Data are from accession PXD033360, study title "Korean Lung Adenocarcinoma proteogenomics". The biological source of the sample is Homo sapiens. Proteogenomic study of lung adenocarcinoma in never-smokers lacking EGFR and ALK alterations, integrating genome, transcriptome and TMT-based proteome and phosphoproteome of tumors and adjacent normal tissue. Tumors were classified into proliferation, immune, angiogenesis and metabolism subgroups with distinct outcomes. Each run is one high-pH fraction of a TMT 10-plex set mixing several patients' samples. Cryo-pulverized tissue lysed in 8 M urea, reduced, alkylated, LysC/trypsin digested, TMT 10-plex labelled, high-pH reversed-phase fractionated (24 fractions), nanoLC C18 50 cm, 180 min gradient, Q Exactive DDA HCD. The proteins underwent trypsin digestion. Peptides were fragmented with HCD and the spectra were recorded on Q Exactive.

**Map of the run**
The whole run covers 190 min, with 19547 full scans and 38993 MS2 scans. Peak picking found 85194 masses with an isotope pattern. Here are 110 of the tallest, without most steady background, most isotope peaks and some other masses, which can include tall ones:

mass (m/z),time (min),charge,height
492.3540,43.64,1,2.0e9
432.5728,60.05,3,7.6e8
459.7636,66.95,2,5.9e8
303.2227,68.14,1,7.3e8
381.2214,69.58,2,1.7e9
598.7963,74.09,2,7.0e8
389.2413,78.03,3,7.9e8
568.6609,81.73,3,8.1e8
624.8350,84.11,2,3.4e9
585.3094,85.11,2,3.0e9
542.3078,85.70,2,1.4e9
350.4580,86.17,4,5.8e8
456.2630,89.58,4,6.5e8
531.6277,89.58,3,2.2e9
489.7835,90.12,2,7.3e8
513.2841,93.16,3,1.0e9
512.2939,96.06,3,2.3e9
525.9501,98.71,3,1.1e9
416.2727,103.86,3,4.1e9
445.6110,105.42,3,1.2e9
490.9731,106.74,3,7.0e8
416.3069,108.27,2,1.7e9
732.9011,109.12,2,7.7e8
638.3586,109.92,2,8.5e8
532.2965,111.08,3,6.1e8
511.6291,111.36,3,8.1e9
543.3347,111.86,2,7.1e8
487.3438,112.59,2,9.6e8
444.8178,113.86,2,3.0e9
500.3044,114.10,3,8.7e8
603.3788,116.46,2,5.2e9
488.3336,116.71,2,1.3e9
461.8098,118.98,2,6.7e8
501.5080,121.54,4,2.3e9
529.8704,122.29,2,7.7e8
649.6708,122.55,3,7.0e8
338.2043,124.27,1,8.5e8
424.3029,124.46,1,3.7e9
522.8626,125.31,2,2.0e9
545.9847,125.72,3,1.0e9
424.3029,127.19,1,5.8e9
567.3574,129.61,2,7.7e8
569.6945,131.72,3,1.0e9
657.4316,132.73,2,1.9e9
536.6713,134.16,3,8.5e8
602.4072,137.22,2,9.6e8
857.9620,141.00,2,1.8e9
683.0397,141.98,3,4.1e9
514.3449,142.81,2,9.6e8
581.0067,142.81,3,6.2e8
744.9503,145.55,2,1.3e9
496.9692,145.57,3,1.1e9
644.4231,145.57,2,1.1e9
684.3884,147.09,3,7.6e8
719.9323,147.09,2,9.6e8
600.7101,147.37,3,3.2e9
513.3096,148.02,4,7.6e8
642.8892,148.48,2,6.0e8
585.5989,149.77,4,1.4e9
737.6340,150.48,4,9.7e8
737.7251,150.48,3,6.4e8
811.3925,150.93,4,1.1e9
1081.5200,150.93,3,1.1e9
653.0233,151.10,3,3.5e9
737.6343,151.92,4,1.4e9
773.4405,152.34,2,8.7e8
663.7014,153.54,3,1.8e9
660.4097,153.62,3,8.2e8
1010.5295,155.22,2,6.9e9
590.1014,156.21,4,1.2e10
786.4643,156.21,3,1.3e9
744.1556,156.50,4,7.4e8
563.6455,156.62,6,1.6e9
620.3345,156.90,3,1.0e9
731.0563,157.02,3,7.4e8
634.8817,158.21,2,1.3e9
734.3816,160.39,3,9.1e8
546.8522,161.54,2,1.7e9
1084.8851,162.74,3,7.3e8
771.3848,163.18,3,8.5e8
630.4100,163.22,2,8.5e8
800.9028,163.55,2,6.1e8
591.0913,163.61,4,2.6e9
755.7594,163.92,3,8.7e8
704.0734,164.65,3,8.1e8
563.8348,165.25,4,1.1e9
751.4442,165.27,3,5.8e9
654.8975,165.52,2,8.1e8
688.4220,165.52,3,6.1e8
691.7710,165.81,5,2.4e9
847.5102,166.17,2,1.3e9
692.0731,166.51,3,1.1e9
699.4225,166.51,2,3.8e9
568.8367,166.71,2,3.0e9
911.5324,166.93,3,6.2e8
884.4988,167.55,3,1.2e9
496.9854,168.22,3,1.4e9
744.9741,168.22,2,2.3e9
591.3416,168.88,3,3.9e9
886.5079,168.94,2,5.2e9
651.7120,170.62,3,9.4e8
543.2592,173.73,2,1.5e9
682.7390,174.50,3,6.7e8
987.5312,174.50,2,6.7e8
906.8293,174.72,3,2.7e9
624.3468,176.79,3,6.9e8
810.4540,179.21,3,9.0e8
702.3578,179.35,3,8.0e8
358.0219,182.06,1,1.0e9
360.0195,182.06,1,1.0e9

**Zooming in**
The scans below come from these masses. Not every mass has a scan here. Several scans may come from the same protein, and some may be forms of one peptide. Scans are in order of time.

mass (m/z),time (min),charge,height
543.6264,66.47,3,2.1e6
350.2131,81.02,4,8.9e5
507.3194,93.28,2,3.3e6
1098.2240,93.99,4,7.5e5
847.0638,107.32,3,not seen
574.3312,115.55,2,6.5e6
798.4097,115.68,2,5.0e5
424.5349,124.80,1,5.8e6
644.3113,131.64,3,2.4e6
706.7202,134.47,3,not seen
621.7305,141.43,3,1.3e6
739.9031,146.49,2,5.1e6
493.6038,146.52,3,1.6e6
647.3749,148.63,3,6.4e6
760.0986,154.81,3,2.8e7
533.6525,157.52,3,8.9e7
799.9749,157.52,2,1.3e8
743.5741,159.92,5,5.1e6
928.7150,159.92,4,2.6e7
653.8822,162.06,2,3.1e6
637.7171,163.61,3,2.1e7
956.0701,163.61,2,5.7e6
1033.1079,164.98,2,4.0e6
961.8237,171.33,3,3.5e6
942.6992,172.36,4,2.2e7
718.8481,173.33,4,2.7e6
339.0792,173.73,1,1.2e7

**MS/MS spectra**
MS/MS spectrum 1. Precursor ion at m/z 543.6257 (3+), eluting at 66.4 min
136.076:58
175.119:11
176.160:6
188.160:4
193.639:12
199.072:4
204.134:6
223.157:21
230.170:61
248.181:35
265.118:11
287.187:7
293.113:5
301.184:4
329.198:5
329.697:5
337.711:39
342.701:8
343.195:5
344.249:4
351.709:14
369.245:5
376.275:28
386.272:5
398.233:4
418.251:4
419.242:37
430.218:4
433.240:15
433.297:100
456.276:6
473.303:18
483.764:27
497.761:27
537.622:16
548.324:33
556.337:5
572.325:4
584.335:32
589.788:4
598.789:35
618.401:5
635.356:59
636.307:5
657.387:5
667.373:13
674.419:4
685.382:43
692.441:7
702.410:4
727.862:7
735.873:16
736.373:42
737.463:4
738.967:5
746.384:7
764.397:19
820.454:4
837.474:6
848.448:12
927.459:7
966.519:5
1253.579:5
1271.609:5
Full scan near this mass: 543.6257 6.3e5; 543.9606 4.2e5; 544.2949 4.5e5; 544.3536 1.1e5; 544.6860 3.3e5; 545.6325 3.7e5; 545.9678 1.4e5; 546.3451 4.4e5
Assigned peaks:
y1 +K[TMT6plex]: 376.28
y2 +G: 433.30
y3 +D: 548.32
y4 +S: 635.36
y5 +E: 764.40
y6 +Y: 927.46
b1 +[TMT6plex]-R: 386.27
b1++: 193.64
b2 +S: 473.30
b3++ +Q: 301.18
b4 +T: 702.41
b4++: 351.71
b5++ +Y: 433.24
b6++ +E: 497.76
b8++ +SD: 598.79
y5-H2O: 746.38
b2-NH3: 456.28
b3-NH3: 584.34
b4-NH3: 685.38
b4-H2O++: 342.70
b4-NH3++: 343.20
b5-NH3: 848.45
b8-H2O++: 589.79
a4: 674.42
parent-H2O+++: 537.62
internal-TY: 265.12
internal-YE: 293.11
imm Y: 136.08
cleaved tag: 230.17
Top candidate: [TMT6plex]-RSQTYESDGK[TMT6plex]
Confidence in the match: 0.99
Source protein: Disintegrin and metalloproteinase domain-containing protein 9 (ADAM9, Q13443)

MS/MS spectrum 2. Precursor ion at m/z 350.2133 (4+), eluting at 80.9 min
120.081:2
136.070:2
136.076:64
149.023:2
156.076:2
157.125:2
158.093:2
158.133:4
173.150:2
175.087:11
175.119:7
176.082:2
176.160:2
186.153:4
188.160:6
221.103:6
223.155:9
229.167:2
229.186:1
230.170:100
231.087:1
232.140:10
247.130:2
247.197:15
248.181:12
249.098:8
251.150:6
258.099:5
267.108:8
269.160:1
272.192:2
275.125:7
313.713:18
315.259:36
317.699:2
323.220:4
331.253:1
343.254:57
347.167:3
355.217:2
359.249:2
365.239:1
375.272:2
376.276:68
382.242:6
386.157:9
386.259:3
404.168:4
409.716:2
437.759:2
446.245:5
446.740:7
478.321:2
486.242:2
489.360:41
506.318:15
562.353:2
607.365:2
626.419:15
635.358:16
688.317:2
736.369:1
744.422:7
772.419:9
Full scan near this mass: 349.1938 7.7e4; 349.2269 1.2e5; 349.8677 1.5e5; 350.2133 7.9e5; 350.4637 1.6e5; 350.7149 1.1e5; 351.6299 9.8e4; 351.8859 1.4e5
Assigned peaks:
y1 +K[TMT6plex]: 376.28
y2 +I: 489.36
y3 +H: 626.42
y3++: 313.71
y4++ +H: 382.24
b1 +[TMT6plex]-I: 343.25
b2 +Y: 506.32
b3 +E: 635.36
b4 +H: 772.42
y1-NH3: 359.25
y5-H2O++: 437.76
a1: 315.26
a2: 478.32
a3: 607.37
a4: 744.42
internal-HI-CO: 223.16
internal-HH-CO: 247.13
internal-EH-H2O: 249.10
internal-HI: 251.15
internal-EH: 267.11
internal-HH: 275.13
internal-EHH-H2O: 386.16
internal-EHH: 404.17
imm Y: 136.08
cleaved tag: 230.17
Top candidate: [TMT6plex]-IYEHHIK[TMT6plex]
Confidence in the match: 0.99
Source protein: Sterile alpha motif domain-containing protein 1 (SAMD1, Q6SPF0)

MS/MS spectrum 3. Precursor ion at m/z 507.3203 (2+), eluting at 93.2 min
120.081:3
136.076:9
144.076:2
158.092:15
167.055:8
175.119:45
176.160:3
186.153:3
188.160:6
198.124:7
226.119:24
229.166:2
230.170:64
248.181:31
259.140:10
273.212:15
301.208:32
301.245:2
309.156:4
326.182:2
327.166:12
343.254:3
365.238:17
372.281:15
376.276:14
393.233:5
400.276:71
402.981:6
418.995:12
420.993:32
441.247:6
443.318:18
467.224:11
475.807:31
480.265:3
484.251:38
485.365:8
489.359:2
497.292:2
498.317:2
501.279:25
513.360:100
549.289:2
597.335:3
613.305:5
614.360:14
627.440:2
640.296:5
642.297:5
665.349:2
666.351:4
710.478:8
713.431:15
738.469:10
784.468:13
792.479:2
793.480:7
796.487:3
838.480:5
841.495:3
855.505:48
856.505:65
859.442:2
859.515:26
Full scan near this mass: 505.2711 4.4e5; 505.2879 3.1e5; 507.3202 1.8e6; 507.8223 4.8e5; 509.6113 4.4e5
Assigned peaks:
y1 +R: 175.12
y4 +PQT: 501.28
y5 +L: 614.36
y6 +V: 713.43
b1 +[TMT6plex]-A: 301.21
b2 +V: 400.28
b3 +L: 513.36
b5 +PQ: 738.47
y1-NH3: 158.09
y2-NH3: 259.14
y4-NH3: 484.25
y5-NH3: 597.34
a1: 273.21
a2: 372.28
a3: 485.37
a5: 710.48
parent-H2O++: 498.32
internal-PQ-CO: 198.12
internal-PQ: 226.12
internal-PQT-H2O: 309.16
internal-PQT: 327.17
cleaved tag: 230.17
Top candidate: [TMT6plex]-AVLPQTR
Confidence in the match: 0.95
Source protein: Disintegrin and metalloproteinase domain-containing protein 9 (ADAM9, Q13443)

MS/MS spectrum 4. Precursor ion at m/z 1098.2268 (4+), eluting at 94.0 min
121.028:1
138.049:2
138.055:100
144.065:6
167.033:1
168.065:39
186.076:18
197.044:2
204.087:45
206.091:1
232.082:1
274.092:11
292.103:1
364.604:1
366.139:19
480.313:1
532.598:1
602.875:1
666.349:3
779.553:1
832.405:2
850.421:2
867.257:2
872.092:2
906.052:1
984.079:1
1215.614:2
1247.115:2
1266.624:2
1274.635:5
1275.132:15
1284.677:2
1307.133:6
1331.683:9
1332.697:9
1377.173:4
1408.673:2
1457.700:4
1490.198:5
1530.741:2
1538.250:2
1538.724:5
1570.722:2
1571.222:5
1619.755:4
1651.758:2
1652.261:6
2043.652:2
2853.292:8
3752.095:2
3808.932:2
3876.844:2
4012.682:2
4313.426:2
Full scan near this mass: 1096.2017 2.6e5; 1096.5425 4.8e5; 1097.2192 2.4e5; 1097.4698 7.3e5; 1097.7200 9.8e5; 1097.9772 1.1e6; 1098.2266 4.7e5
Assigned peaks: no assignments
Top candidate: unassigned

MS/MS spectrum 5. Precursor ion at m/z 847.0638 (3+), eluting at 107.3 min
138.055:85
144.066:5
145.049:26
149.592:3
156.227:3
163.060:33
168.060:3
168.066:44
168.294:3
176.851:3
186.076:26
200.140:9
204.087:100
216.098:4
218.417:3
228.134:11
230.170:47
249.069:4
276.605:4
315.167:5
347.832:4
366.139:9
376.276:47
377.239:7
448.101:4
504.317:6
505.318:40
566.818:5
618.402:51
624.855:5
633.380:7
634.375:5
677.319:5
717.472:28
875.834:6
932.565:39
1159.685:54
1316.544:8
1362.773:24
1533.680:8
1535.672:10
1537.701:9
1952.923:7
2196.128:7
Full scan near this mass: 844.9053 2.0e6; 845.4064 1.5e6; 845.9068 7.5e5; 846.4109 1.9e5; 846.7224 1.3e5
Assigned peaks: no assignments
Top candidate: unknown

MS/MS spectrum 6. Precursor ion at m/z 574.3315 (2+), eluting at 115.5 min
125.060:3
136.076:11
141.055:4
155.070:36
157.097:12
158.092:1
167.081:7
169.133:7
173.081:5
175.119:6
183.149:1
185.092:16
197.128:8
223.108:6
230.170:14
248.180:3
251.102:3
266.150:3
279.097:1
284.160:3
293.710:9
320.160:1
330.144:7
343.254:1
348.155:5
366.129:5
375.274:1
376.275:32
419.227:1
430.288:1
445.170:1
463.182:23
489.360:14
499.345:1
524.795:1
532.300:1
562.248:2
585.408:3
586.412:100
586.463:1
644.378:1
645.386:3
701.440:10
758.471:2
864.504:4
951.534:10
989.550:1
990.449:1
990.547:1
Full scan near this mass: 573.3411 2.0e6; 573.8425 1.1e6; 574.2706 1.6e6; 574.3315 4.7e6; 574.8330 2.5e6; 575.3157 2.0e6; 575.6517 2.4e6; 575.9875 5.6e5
Assigned peaks:
y1 +K[TMT6plex]: 376.28
y2 +L: 489.36
y3 +P: 586.41
y4 +D: 701.44
y5 +Y: 864.50
y6 +S: 951.53
y7++ +P: 524.80
b2 +VP: 197.13
b3 +S: 284.16
b5 +YD: 562.25
b3-H2O: 266.15
a2: 169.13
internal-PS-CO: 157.10
internal-PS-H2O: 167.08
internal-PS: 185.09
internal-SY-CO: 223.11
internal-SY: 251.10
internal-YD: 279.10
internal-PSY-H2O: 330.14
internal-PSY: 348.16
internal-SYD: 366.13
internal-PSYD: 463.18
imm Y: 136.08
cleaved tag: 230.17
Top candidate: VPSYDPLK[TMT6plex]
Confidence in the match: 0.99
Source protein: 5'-nucleotidase (NT5E, P21589)

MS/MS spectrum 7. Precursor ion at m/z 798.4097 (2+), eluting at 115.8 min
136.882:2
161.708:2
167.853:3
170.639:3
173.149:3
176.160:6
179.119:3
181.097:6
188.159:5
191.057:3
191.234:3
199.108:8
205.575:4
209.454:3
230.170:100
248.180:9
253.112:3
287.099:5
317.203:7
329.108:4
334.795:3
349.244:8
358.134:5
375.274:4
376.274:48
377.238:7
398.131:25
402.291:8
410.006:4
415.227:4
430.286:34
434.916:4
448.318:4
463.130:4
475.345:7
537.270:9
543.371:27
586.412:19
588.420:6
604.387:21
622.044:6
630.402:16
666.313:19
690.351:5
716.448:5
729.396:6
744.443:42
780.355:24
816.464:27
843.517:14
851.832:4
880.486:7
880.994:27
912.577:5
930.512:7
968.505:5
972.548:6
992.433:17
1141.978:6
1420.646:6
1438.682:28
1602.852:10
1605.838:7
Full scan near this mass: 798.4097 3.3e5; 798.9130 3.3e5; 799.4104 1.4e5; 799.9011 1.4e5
Assigned peaks:
y1 +K[TMT6plex]: 376.27
y2 +V: 475.35
y3 +E: 604.39
y5 +PD: 816.46
y6 +N: 930.51
b1 +[TMT6plex]-F: 377.24
b2 +C[Carbamidomethyl]: 537.27
b3 +E: 666.31
b4 +N: 780.36
b6 +PD: 992.43
a1: 349.24
cleaved tag: 230.17
Top candidate: [TMT6plex]-FC[Carbamidomethyl]ENPDEVK[TMT6plex]
Confidence in the match: 0.99
Source protein: Coagulation factor V (F5, P12259)

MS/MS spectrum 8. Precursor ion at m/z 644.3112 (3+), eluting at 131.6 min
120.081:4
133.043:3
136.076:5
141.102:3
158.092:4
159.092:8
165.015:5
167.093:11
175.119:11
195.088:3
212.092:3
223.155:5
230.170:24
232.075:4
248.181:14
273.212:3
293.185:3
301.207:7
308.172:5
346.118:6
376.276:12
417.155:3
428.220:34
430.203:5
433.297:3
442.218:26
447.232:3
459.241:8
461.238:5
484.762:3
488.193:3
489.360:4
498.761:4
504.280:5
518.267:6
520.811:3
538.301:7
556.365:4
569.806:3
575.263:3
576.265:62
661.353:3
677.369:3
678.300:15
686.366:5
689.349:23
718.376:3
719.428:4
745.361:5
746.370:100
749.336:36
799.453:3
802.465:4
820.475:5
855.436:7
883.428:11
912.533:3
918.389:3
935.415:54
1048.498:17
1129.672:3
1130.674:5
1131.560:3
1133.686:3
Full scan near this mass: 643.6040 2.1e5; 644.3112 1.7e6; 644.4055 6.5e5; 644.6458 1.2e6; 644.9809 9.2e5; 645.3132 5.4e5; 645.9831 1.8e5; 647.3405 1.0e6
Assigned peaks:
y1 +R: 175.12
y4 +NAS: 447.23
y5 +A: 518.27
y6 +C[Carbamidomethyl]: 678.30
y7 +A: 749.34
y8 +W: 935.42
y9 +I: 1048.50
b1 +[TMT6plex]-A: 301.21
b2 +C[Carbamidomethyl]: 461.24
b3 +D: 576.27
b4 +L: 689.35
b5 +G: 746.37
b6 +H: 883.43
b6++: 442.22
b7++ +I: 498.76
y1-NH3: 158.09
y4-NH3: 430.20
y8-NH3: 918.39
a1: 273.21
a4: 661.35
a5: 718.38
a6: 855.44
internal-GH-CO: 167.09
internal-GH: 195.09
internal-AC[Carbamidomethyl]: 232.08
internal-LGH: 308.17
internal-C[Carbamidomethyl]AN: 346.12
internal-AC[Carbamidomethyl]AN: 417.16
imm C(cam): 133.04
imm W: 159.09
cleaved tag: 230.17
Top candidate: [TMT6plex]-AC[Carbamidomethyl]DLGHIWAC[Carbamidomethyl]ANASR
Confidence in the match: 0.99
Source protein: Cytochrome c oxidase assembly factor 7 (COA7, Q96BR5)

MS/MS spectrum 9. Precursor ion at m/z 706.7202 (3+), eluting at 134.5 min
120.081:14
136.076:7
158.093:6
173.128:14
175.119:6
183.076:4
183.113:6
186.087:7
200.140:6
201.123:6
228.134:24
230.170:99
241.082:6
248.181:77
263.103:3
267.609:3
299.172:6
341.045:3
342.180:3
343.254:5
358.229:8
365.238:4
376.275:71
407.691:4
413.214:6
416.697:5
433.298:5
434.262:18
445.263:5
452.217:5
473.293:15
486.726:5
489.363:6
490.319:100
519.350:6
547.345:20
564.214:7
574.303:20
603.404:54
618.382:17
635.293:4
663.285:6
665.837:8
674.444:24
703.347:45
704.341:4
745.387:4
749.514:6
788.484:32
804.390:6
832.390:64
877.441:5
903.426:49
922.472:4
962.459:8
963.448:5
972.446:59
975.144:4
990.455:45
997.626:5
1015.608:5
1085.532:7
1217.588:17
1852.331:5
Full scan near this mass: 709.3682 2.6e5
Assigned peaks: no assignments
Top candidate: no confident match

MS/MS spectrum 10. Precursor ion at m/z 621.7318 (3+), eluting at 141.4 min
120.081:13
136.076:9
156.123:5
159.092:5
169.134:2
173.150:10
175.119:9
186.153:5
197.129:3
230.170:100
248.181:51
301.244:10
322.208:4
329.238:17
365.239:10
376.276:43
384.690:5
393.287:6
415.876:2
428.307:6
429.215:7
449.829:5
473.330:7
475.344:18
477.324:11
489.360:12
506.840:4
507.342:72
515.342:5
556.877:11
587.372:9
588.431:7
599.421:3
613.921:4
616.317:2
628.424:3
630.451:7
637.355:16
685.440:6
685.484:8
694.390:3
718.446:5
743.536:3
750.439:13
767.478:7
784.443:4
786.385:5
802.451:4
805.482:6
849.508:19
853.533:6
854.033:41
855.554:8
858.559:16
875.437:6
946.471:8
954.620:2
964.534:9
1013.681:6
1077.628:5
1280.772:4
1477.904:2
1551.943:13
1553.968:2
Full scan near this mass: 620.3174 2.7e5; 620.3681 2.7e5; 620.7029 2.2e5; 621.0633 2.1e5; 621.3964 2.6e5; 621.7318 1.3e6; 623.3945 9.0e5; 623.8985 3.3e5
Assigned peaks:
y1 +K[TMT6plex]: 376.28
y2 +T: 477.32
y3 +C[Carbamidomethyl]: 637.36
y4 +L: 750.44
y5 +V: 849.51
y6 +D: 964.53
y7 +L: 1077.63
y9++ +VK[TMT6plex]: 767.48
b1 +[TMT6plex]-V: 329.24
b2 +V: 428.31
b3++ +K[TMT6plex]: 393.29
b4++ +L: 449.83
b5 +D: 1013.68
b5++: 507.34
b6++ +V: 556.88
a1: 301.24
cleaved tag: 230.17
Top candidate: [TMT6plex]-VVK[TMT6plex]LDVLC[Carbamidomethyl]TK[TMT6plex] with an M+1 precursor
Confidence in the match: 0.99
Source protein: 5'-nucleotidase (NT5E, P21589)

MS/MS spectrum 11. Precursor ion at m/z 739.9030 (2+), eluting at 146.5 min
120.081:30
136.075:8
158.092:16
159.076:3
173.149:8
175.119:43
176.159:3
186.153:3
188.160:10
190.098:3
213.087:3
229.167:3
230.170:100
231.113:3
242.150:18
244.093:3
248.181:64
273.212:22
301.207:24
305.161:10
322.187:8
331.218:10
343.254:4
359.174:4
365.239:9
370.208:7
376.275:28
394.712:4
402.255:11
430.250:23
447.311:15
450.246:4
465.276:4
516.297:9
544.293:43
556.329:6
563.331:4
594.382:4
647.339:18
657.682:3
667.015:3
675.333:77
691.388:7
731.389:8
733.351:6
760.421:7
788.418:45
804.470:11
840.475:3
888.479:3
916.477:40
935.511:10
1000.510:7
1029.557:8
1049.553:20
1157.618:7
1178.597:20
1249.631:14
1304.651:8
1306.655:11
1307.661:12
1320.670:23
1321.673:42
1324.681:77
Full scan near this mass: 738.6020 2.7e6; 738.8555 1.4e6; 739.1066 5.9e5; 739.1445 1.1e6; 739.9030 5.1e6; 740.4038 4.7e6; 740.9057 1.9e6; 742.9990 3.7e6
Assigned peaks:
y1 +R: 175.12
y2 +F: 322.19
y3 +Q: 450.25
y4 +L: 563.33
y5 +Q: 691.39
y6 +I: 804.47
y7 +M: 935.51
y8 +N: 1049.55
y9 +E: 1178.60
b1 +[TMT6plex]-A: 301.21
b2 +E: 430.25
b3 +N: 544.29
b4 +M: 675.33
b5 +I: 788.42
b6 +Q: 916.48
b7 +L: 1029.56
b8 +Q: 1157.62
y1-NH3: 158.09
y2-NH3: 305.16
a1: 273.21
a2: 402.26
a3: 516.30
a4: 647.34
a5: 760.42
a6: 888.48
parent-NH3++: 731.39
internal-IQ: 242.15
internal-EN: 244.09
internal-NMI: 359.17
internal-QLQ: 370.21
imm F: 120.08
cleaved tag: 230.17
Top candidate: [TMT6plex]-AENMIQLQFR
Confidence in the match: 0.99
Source protein: Interferon-induced GTP-binding protein Mx2 (MX2, P20592)

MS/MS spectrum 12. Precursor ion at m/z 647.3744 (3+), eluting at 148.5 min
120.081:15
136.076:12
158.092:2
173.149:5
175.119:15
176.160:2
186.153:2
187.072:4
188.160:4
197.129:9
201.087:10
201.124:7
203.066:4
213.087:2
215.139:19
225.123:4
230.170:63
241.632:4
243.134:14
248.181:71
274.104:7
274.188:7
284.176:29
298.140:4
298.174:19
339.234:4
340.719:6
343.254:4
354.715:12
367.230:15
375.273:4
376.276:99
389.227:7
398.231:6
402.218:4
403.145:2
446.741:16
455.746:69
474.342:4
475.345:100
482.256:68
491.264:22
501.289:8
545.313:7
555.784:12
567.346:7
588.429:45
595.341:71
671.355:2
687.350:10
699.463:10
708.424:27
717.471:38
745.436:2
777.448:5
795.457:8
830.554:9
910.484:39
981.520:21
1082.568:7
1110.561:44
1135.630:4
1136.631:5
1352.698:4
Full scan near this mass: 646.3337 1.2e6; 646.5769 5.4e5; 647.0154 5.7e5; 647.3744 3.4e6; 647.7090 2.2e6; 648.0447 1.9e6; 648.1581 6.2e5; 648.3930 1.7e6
Assigned peaks:
y1 +K[TMT6plex]: 376.28
y2 +V: 475.35
y3 +I: 588.43
y4 +E: 717.47
y5 +I: 830.55
b1 +[TMT6plex]-H: 367.23
b2 +D: 482.26
b2++: 241.63
b3 +I: 595.34
b3++: 298.17
b4 +I: 708.42
b4++: 354.72
b5 +S: 795.46
b5++: 398.23
b6 +D: 910.48
b6++: 455.75
b7 +A: 981.52
b7++: 491.26
b8 +E: 1110.56
b8++: 555.78
b10 +IE: 1352.70
y4-H2O: 699.46
b5-H2O: 777.45
b5-H2O++: 389.23
b6-H2O++: 446.74
a1: 339.23
a3: 567.35
a8: 1082.57
internal-DA: 187.07
internal-AE: 201.09
internal-IS: 201.12
internal-SD: 203.07
internal-EI-CO: 215.14
internal-EI-H2O: 225.12
internal-EI: 243.13
internal-SDA: 274.10
internal-SDAE: 403.15
cleaved tag: 230.17
Top candidate: [TMT6plex]-HDIISDAEIEIVK[TMT6plex]
Confidence in the match: 0.99
Source protein: Isoform 2 of Prolyl 4-hydroxylase subunit alpha-1 (P4HA1, P13674-2) (or a close relative)

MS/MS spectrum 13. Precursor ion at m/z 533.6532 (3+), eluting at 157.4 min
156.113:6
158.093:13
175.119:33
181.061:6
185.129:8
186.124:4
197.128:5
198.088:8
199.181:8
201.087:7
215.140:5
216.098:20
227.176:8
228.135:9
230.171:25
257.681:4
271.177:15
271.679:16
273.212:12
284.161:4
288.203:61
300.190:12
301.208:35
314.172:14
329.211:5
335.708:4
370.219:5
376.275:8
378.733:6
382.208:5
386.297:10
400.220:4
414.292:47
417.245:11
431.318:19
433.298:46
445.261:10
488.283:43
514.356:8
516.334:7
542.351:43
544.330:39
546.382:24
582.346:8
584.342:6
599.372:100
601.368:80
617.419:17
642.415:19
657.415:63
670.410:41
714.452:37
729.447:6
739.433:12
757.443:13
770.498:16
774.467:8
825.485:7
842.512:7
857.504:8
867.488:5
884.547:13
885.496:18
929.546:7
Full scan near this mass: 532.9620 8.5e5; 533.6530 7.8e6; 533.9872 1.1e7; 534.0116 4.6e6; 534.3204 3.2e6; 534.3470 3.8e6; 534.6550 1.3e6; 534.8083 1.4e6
Assigned peaks:
y1 +R: 175.12
y2 +I: 288.20
y3 +E: 417.25
y4 +A: 488.28
y5 +I: 601.37
y6 +I: 714.45
y7 +Q: 842.51
y8 +S: 929.55
b1 +[TMT6plex]-A: 301.21
b2 +L: 414.29
b3 +Q: 542.35
b4 +G: 599.37
b5 +A: 670.41
b6 +S: 757.44
b7 +Q: 885.50
y1-NH3: 158.09
y2-NH3: 271.18
y3-NH3: 400.22
y5-NH3: 584.34
y7-NH3: 825.49
b4-NH3: 582.35
b6-H2O: 739.43
b7-H2O: 867.49
a1: 273.21
a2: 386.30
a3: 514.36
a5: 642.42
a6: 729.45
a7: 857.50
internal-IA: 185.13
internal-SQ-H2O: 198.09
internal-II-CO: 199.18
internal-AE: 201.09
internal-SQ: 216.10
internal-II: 227.18
internal-IAE: 314.17
cleaved tag: 230.17
Top candidate: [TMT6plex]-ALQGASQIIAEIR
Confidence in the match: 0.99
Source protein: Dynamin-1-like protein (DNM1L, O00429)
Further peaks fit a co-eluting peptide: [TMT6plex]-ASGVLINVALGK[TMT6plex] (3+, m/z 534.01): y1 376.28, y2 433.30, b3 445.26, b4 544.33, y3 546.38, y4 617.42, b5 657.42, b6 770.50, b7 884.55

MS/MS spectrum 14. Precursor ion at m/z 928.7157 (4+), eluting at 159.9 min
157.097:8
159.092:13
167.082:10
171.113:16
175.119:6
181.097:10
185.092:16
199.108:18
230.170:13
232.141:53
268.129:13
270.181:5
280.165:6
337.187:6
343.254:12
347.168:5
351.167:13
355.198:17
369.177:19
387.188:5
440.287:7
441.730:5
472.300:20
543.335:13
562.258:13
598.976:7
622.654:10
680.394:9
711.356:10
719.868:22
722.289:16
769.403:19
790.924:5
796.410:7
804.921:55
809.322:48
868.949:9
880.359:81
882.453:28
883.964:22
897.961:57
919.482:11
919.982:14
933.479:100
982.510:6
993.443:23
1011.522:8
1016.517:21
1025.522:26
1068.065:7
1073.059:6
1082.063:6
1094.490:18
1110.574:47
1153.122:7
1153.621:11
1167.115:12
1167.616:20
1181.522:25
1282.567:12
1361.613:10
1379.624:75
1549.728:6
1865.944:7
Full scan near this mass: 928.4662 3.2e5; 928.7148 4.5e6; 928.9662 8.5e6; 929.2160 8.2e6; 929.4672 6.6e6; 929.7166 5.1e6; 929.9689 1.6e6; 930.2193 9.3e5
Assigned peaks:
y1 +R: 175.12
y2 +G: 232.14
y3 +D: 347.17
y5 +SQ: 562.26
y6 +C[Carbamidomethyl]: 722.29
y7 +S: 809.32
y8 +A: 880.36
y9 +I: 993.44
y10 +T: 1094.49
y11 +S: 1181.52
y12 +T: 1282.57
y13 +P: 1379.62
y15 +GL: 1549.73
b1 +[TMT6plex]-L: 343.25
b2 +E: 472.30
b3 +A: 543.34
b4 +H: 680.39
b6 +SD: 882.45
b6++: 441.73
b10++: 719.87
b11++ +V: 769.40
b12++ +A: 804.92
b13++ +W: 897.96
b13+++: 598.98
b14 +A: 1865.94
b14++: 933.48
b14+++: 622.65
b16++ +PS: 1025.52
b17++ +I: 1082.06
b18++ +G: 1110.57
b19++ +L: 1167.12
y13-H2O: 1361.61
b10-NH3++: 711.36
b12-NH3++: 796.41
b16-H2O++: 1016.52
b17-H2O++: 1073.06
internal-PS-CO: 157.10
internal-PS-H2O: 167.08
internal-VA: 171.11
internal-PT-H2O: 181.10
internal-PS: 185.09
internal-PT: 199.11
internal-PSIG: 355.20
internal-PTST: 387.19
imm W: 159.09
cleaved tag: 230.17
b19++ isotope: 1167.62
Top candidate: [TMT6plex]-LEAHSDWVRDVAWAPSIGLPTSTIASC[Carbamidomethyl]SQDGR
Confidence in the match: 0.99
Source protein: Protein SEC13 homolog (SEC13, P55735)

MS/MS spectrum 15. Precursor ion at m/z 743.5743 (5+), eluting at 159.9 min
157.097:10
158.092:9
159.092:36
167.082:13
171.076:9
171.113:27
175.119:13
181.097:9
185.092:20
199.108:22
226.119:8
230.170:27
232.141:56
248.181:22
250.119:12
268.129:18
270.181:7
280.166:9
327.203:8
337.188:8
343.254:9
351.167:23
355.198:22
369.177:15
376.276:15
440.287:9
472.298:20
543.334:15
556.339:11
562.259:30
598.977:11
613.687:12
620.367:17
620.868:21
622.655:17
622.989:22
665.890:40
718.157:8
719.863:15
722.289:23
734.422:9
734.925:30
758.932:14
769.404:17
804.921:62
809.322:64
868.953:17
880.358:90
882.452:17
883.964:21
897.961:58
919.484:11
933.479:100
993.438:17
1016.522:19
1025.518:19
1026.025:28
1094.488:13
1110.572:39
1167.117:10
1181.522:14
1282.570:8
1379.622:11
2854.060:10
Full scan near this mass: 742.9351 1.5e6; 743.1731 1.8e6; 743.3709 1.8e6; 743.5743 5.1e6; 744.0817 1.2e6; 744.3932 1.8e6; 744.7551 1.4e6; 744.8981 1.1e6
Assigned peaks:
y1 +R: 175.12
y2 +G: 232.14
y5 +SQD: 562.26
y6 +C[Carbamidomethyl]: 722.29
y7 +S: 809.32
y8 +A: 880.36
y9 +I: 993.44
y10 +T: 1094.49
y11 +S: 1181.52
y12 +T: 1282.57
y13 +P: 1379.62
b1 +[TMT6plex]-L: 343.25
b2 +E: 472.30
b3 +A: 543.33
b6 +HSD: 882.45
b10++: 719.86
b11++ +V: 769.40
b12++ +A: 804.92
b13++ +W: 897.96
b13+++: 598.98
b14++ +A: 933.48
b14+++: 622.66
b16++ +PS: 1025.52
b18++ +IG: 1110.57
b19++ +L: 1167.12
y1-NH3: 158.09
b16-H2O++: 1016.52
internal-PS-CO: 157.10
internal-PS-H2O: 167.08
internal-VA: 171.11
internal-PT-H2O: 181.10
internal-PS: 185.09
internal-PT: 199.11
internal-PSIG: 355.20
imm W: 159.09
cleaved tag: 230.17
b14+++ isotope: 622.99
b16++ isotope: 1026.03
Top candidate: [TMT6plex]-LEAHSDWVRDVAWAPSIGLPTSTIASC[Carbamidomethyl]SQDGR with an M+2 precursor
Confidence in the match: 0.99
Source protein: Protein SEC13 homolog (SEC13, P55735)

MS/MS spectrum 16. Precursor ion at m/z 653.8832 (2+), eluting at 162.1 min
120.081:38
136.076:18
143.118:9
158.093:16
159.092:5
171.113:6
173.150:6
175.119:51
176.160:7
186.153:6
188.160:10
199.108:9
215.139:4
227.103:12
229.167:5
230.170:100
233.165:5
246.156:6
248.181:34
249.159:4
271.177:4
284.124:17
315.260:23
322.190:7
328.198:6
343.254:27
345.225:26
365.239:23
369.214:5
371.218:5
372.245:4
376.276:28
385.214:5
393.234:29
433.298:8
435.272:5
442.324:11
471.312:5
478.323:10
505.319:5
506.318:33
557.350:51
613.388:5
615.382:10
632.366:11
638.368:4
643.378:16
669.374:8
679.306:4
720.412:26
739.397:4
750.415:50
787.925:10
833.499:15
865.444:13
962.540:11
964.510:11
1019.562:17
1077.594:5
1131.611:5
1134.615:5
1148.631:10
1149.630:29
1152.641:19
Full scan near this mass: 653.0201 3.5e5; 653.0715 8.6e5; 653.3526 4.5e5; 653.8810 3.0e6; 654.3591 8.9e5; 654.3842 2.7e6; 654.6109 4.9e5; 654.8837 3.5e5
Assigned peaks:
y1 +R: 175.12
y3 +GI: 345.23
y6 +YLE: 750.42
y7 +D: 865.44
y8 +V: 964.51
b1 +[TMT6plex]-L: 343.25
b2 +V: 442.32
b3 +D: 557.35
b4 +Y: 720.41
b5 +L: 833.50
b6 +E: 962.54
b7 +G: 1019.56
y1-NH3: 158.09
y2-NH3: 271.18
y3-NH3: 328.20
a1: 315.26
imm Y: 136.08
cleaved tag: 230.17
Top candidate: [TMT6plex]-LVDYLEGIR
Confidence in the match: 0.99
Source protein: Cytochrome c oxidase assembly factor 7 (COA7, Q96BR5)

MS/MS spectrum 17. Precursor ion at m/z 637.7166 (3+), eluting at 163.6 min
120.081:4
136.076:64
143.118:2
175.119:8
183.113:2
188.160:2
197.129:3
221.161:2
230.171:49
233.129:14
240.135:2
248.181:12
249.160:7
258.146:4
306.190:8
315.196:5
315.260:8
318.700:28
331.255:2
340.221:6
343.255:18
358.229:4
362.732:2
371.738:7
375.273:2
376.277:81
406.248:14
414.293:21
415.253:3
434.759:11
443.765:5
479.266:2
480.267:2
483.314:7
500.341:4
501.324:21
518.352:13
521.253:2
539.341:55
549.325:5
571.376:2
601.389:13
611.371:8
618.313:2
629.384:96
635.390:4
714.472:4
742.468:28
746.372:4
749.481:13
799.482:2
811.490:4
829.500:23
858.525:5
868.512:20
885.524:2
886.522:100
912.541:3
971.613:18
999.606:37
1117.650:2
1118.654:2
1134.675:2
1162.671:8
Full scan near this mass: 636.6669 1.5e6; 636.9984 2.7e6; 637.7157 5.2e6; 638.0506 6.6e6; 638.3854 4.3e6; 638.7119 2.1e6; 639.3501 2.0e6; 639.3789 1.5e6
Assigned peaks:
y1 +K[TMT6plex]: 376.28
y2 +Y: 539.34
y3++ +P: 318.70
y4 +L: 749.48
y5 +Y: 912.54
b1 +[TMT6plex]-L: 343.26
b2 +A: 414.29
b3 +S: 501.32
b4 +Q: 629.38
b5 +I: 742.47
b6 +S: 829.50
b7 +G: 886.52
b8 +L: 999.61
b9 +Y: 1162.67
b3-H2O: 483.31
b4-H2O: 611.37
b6-H2O: 811.49
b7-H2O: 868.51
a1: 315.26
a4: 601.39
a5: 714.47
a7: 858.53
a8: 971.61
a9: 1134.68
internal-ISG-H2O: 240.14
internal-ISG: 258.15
imm Y: 136.08
cleaved tag: 230.17
Top candidate: [TMT6plex]-LASQISGLYLPYK[TMT6plex]
Confidence in the match: 0.99
Source protein: 5'-nucleotidase (NT5E, P21589)

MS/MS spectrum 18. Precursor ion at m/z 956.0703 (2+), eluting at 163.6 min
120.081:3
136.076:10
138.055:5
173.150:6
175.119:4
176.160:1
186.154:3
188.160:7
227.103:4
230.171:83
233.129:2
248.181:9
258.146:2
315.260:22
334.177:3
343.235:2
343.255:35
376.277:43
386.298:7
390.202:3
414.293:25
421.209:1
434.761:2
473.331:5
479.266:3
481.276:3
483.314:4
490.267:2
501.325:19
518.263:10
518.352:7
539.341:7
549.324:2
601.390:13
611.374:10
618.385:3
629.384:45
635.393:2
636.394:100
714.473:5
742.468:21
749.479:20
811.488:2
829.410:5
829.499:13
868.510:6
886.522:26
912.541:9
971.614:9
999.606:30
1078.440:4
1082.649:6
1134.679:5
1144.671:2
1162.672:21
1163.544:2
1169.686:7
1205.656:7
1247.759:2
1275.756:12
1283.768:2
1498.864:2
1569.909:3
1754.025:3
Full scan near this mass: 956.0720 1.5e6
Same neutral mass as scan 17, at another charge and at about the same time. Shared peaks include that scan's b6, b7, b8, b9, y1, y2, y4 and y5.
Assigned peaks:
y1 +K[TMT6plex]: 376.28
y2 +Y: 539.34
y3 +P: 636.39
y4 +L: 749.48
y5 +Y: 912.54
y7 +GL: 1082.65
y8 +S: 1169.69
b1 +[TMT6plex]-L: 343.26
b2 +A: 414.29
b3 +S: 501.33
b4 +Q: 629.38
b5 +I: 742.47
b6 +S: 829.50
b7 +G: 886.52
b8 +L: 999.61
b9 +Y: 1162.67
b10 +L: 1275.76
y3-H2O: 618.39
b3-H2O: 483.31
b4-H2O: 611.37
b6-H2O: 811.49
b7-H2O: 868.51
a1: 315.26
a2: 386.30
a3: 473.33
a4: 601.39
a5: 714.47
a8: 971.61
a9: 1134.68
a10: 1247.76
internal-ISG: 258.15
internal-GLY: 334.18
internal-SGLY: 421.21
imm Y: 136.08
cleaved tag: 230.17
Top candidate: [TMT6plex]-LASQISGLYLPYK[TMT6plex]
Confidence in the match: 0.99
Source protein: 5'-nucleotidase (NT5E, P21589)

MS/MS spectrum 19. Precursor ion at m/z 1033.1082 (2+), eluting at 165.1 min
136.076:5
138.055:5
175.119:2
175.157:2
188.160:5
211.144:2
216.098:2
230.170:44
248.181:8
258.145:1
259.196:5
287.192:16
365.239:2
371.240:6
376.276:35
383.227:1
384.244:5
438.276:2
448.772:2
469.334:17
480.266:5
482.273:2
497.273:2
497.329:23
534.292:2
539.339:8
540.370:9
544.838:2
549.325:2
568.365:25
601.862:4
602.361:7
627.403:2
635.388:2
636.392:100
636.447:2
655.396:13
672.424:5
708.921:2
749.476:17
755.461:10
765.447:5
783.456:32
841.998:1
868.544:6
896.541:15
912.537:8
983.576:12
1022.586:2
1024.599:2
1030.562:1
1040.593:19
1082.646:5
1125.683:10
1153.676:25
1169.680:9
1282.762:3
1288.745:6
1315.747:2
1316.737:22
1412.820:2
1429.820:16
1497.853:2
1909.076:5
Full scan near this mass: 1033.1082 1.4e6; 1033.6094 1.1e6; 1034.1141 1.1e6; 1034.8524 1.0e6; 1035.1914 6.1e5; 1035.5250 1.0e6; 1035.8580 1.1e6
Relative to scan 17, the neutral mass is about 154.07 Da heavier. The peaks in common include scan 17's y1, y2, y4 and y5. Moved by the same mass: scan 17's b1 to 497.33 (b3 here), b2 to 568.37 (b4 here), b3 to 655.40 (b5 here), b4 to 783.46 (b6 here), b5 to 896.54 (b7 here).
Assigned peaks:
y1 +K[TMT6plex]: 376.28
y2 +Y: 539.34
y3 +P: 636.39
y4 +L: 749.48
y5 +Y: 912.54
y7 +GL: 1082.65
y8 +S: 1169.68
y9 +I: 1282.76
y11 +SQ: 1497.85
b1 +[TMT6plex]-G: 287.19
b2 +P: 384.24
b3 +L: 497.33
b4 +A: 568.37
b5 +S: 655.40
b6 +Q: 783.46
b7 +I: 896.54
b8 +S: 983.58
b9 +G: 1040.59
b10 +L: 1153.68
b11 +Y: 1316.74
b12 +L: 1429.82
b6-H2O: 765.45
b9-H2O: 1022.59
a1: 259.20
a3: 469.33
a4: 540.37
a5: 627.40
a6: 755.46
a7: 868.54
a10: 1125.68
a11: 1288.75
parent-NH3++: 1024.60
internal-PL: 211.14
internal-SQ: 216.10
internal-ISG: 258.15
internal-PLASQ: 497.27
imm Y: 136.08
cleaved tag: 230.17
Top candidate: [TMT6plex]-GPLASQISGLYLPYK[TMT6plex]
Confidence in the match: 0.99
Source protein: 5'-nucleotidase (NT5E, P21589)

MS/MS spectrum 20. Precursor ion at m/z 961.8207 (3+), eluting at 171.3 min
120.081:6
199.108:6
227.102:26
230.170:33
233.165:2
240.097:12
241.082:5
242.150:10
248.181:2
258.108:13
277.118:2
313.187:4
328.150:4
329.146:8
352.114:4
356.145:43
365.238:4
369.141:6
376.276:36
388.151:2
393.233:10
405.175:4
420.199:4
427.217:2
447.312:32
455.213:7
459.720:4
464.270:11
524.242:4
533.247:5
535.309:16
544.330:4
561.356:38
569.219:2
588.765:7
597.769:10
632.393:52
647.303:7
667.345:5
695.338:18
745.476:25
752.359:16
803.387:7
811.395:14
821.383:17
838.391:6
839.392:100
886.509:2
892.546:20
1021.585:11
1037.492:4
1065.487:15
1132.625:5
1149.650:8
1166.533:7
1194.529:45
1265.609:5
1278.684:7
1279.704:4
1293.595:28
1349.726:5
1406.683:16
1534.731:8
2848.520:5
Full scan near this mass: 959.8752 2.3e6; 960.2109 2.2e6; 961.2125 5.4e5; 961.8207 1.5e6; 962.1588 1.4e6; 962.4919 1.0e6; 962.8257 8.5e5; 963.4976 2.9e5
Assigned peaks:
y1 +K[TMT6plex]: 376.28
y2 +A: 447.31
y3 +N: 561.36
y4 +A: 632.39
y5 +L: 745.48
y6 +F: 892.55
y7 +E: 1021.59
y8 +Q: 1149.65
y9 +E: 1278.68
y10 +A: 1349.73
b1 +[TMT6plex]-Y: 393.23
b2 +A: 464.27
b3 +A: 535.31
b4 +C[Carbamidomethyl]: 695.34
b5 +G: 752.36
b6 +S: 839.39
b8 +PE: 1065.49
b9 +E: 1194.53
b10 +V: 1293.60
b11 +L: 1406.68
b12 +Q: 1534.73
y3-NH3: 544.33
y8-NH3: 1132.63
b6-H2O: 821.38
a1: 365.24
a4: 667.35
a6: 811.40
a8: 1037.49
a9: 1166.53
a10: 1265.61
internal-PE-CO: 199.11
internal-PE: 227.10
internal-EQ-H2O: 240.10
internal-LQ: 242.15
internal-EQ: 258.11
internal-EF: 277.12
internal-LQA: 313.19
internal-QAE: 329.15
internal-PEE: 356.15
internal-QEF: 405.18
internal-PEEV: 455.21
imm F: 120.08
cleaved tag: 230.17
Top candidate: [TMT6plex]-YAAC[Carbamidomethyl]GSPEEVLQAEQEFLANAK[TMT6plex]
Confidence in the match: 0.99
Source protein: 18S rRNA aminocarboxypropyltransferase (TSR3, Q9UJK0)

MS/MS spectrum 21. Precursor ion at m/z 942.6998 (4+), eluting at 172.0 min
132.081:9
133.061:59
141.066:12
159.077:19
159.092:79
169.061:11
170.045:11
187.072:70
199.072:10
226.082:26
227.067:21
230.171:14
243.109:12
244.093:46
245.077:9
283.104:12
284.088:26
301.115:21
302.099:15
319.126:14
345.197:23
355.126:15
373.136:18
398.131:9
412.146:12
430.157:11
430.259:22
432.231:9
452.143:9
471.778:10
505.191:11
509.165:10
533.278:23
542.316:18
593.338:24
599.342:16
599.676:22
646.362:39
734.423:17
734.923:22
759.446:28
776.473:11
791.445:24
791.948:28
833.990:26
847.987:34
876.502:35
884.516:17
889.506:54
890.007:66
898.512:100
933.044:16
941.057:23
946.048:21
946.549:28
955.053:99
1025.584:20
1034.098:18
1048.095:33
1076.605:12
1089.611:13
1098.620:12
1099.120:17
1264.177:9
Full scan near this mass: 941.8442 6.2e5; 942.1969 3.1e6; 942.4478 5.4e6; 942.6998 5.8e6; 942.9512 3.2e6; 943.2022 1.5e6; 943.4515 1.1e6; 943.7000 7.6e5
Assigned peaks:
y1 +N: 133.06
y3 +GE: 319.13
y5 +GE: 505.19
b1 +[TMT6plex]-D: 345.20
b2 +S: 432.23
b3 +T: 533.28
b4 +L: 646.36
b5 +I: 759.45
y2-H2O: 244.09
y2-NH3: 245.08
y3-H2O: 301.12
y3-NH3: 302.10
y4-H2O: 430.16
internal-EGDA: 373.14
imm W: 159.09
cleaved tag: 230.17
Top candidate: [TMT6plex]-DSTLIM[Oxidation]QLLRDNLTLWTSENQGDEGDAGEGEN with an M+1 precursor
Confidence in the match: 0.80
Competing matches: something unlisted (0.20)
Source protein: 14-3-3 protein beta/alpha (YWHAB, P31946), if the peptide is right

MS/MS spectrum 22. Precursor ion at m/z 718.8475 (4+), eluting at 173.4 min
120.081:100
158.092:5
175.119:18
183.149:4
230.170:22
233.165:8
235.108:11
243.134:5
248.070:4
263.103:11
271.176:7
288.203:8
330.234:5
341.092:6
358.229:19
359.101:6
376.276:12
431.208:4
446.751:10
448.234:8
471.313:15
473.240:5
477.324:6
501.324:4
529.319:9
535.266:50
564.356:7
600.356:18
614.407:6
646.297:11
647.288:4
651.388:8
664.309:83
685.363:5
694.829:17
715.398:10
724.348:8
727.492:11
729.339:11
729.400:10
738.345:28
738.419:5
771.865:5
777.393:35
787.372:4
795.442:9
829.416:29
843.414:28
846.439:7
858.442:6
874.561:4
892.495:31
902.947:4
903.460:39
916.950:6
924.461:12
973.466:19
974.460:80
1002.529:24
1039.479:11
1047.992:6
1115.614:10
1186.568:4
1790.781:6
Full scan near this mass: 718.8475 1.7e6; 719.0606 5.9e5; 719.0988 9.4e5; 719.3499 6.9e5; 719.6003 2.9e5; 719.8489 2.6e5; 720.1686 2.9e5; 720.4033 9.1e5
Assigned peaks:
y1 +R: 175.12
y2 +L: 288.20
y3 +C[Carbamidomethyl]: 448.23
y4 +S: 535.27
y5 +E: 664.31
y6 +I: 777.39
y7 +F: 924.46
y8 +D: 1039.48
b1 +[TMT6plex]-Q: 358.23
b2 +L: 471.31
b3 +E: 600.36
b4 +E: 729.40
b5 +E: 858.44
b6 +D: 973.47
b10++: 694.83
b11++ +S: 738.35
b13++ +PL: 843.41
b14++ +F: 916.95
b15++ +D: 974.46
b16++ +F: 1047.99
y1-NH3: 158.09
y2-NH3: 271.18
y3-NH3: 431.21
y5-H2O: 646.30
y5-NH3: 647.29
b11-H2O++: 729.34
a1: 330.23
internal-FD-CO: 235.11
internal-LE: 243.13
internal-SC[Carbamidomethyl]: 248.07
internal-FD: 263.10
internal-PLFD: 473.24
imm F: 120.08
cleaved tag: 230.17
Top candidate: [TMT6plex]-QLEEEDGSRDSPLFDFIESC[Carbamidomethyl]LR with an M+1 precursor
Confidence in the match: 0.99
Source protein: Coatomer subunit gamma-1 (COPG1, Q9Y678)

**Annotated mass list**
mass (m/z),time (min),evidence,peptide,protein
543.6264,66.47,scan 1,[TMT6plex]-RSQTYESDGK[TMT6plex],ADAM9
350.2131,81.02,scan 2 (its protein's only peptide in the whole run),[TMT6plex]-IYEHHIK[TMT6plex],SAMD1 (rests on one peptide)
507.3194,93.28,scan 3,[TMT6plex]-AVLPQTR,ADAM9
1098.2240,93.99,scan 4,unknown,-
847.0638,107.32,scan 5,unknown,-
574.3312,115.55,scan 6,VPSYDPLK[TMT6plex],NT5E
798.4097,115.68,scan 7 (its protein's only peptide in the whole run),[TMT6plex]-FC[Carbamidomethyl]ENPDEVK[TMT6plex],F5 (rests on one peptide)
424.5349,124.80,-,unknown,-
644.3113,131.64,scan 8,[TMT6plex]-AC[Carbamidomethyl]DLGHIWAC[Carbamidomethyl]ANASR,COA7
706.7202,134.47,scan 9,unknown,-
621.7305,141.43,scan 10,[TMT6plex]-VVK[TMT6plex]LDVLC[Carbamidomethyl]TK[TMT6plex] with an M+1 precursor,NT5E
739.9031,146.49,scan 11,[TMT6plex]-AENMIQLQFR,MX2
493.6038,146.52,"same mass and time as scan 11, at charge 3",[TMT6plex]-AENMIQLQFR,MX2
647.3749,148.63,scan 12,[TMT6plex]-HDIISDAEIEIVK[TMT6plex],P4HA1 (or a close relative)
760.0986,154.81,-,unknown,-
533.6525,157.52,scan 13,[TMT6plex]-ALQGASQIIAEIR,DNM1L
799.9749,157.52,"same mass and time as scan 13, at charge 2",[TMT6plex]-ALQGASQIIAEIR,DNM1L
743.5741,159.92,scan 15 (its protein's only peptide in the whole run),[TMT6plex]-LEAHSDWVRDVAWAPSIGLPTSTIASC[Carbamidomethyl]SQDGR with an M+2 precursor,SEC13 (rests on one peptide)
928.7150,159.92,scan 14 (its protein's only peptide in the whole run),[TMT6plex]-LEAHSDWVRDVAWAPSIGLPTSTIASC[Carbamidomethyl]SQDGR,SEC13 (rests on one peptide)
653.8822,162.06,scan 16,[TMT6plex]-LVDYLEGIR,COA7
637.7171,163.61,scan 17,[TMT6plex]-LASQISGLYLPYK[TMT6plex],NT5E
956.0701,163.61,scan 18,[TMT6plex]-LASQISGLYLPYK[TMT6plex],NT5E
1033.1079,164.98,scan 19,[TMT6plex]-GPLASQISGLYLPYK[TMT6plex],NT5E
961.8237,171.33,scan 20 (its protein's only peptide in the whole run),[TMT6plex]-YAAC[Carbamidomethyl]GSPEEVLQAEQEFLANAK[TMT6plex],TSR3 (rests on one peptide)
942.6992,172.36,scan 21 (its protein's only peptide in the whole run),[TMT6plex]-DSTLIM[Oxidation]QLLRDNLTLWTSENQGDEGDAGEGEN with an M+1 precursor (uncertain),"YWHAB, if the peptide is right (rests on one peptide)"
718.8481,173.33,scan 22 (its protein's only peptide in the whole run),[TMT6plex]-QLEEEDGSRDSPLFDFIESC[Carbamidomethyl]LR with an M+1 precursor,COPG1 (rests on one peptide)
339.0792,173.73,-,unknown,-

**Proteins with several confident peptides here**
- Scans 1 and 3: 2 peptides of Disintegrin and metalloproteinase domain-containing protein 9 (ADAM9, Q13443). These scans cover residues 206-212 and 732-741 of its 819 residues.
- Scans 6, 10, 17, 18 and 19: 4 peptides of 5'-nucleotidase (NT5E, P21589). These scans cover residues 148-162, 469-478 and 481-488 of its 574 residues.
- Scans 8 and 16: 2 peptides of Cytochrome c oxidase assembly factor 7 (COA7, Q96BR5). These scans cover residues 40-48 and 178-192 of its 231 residues.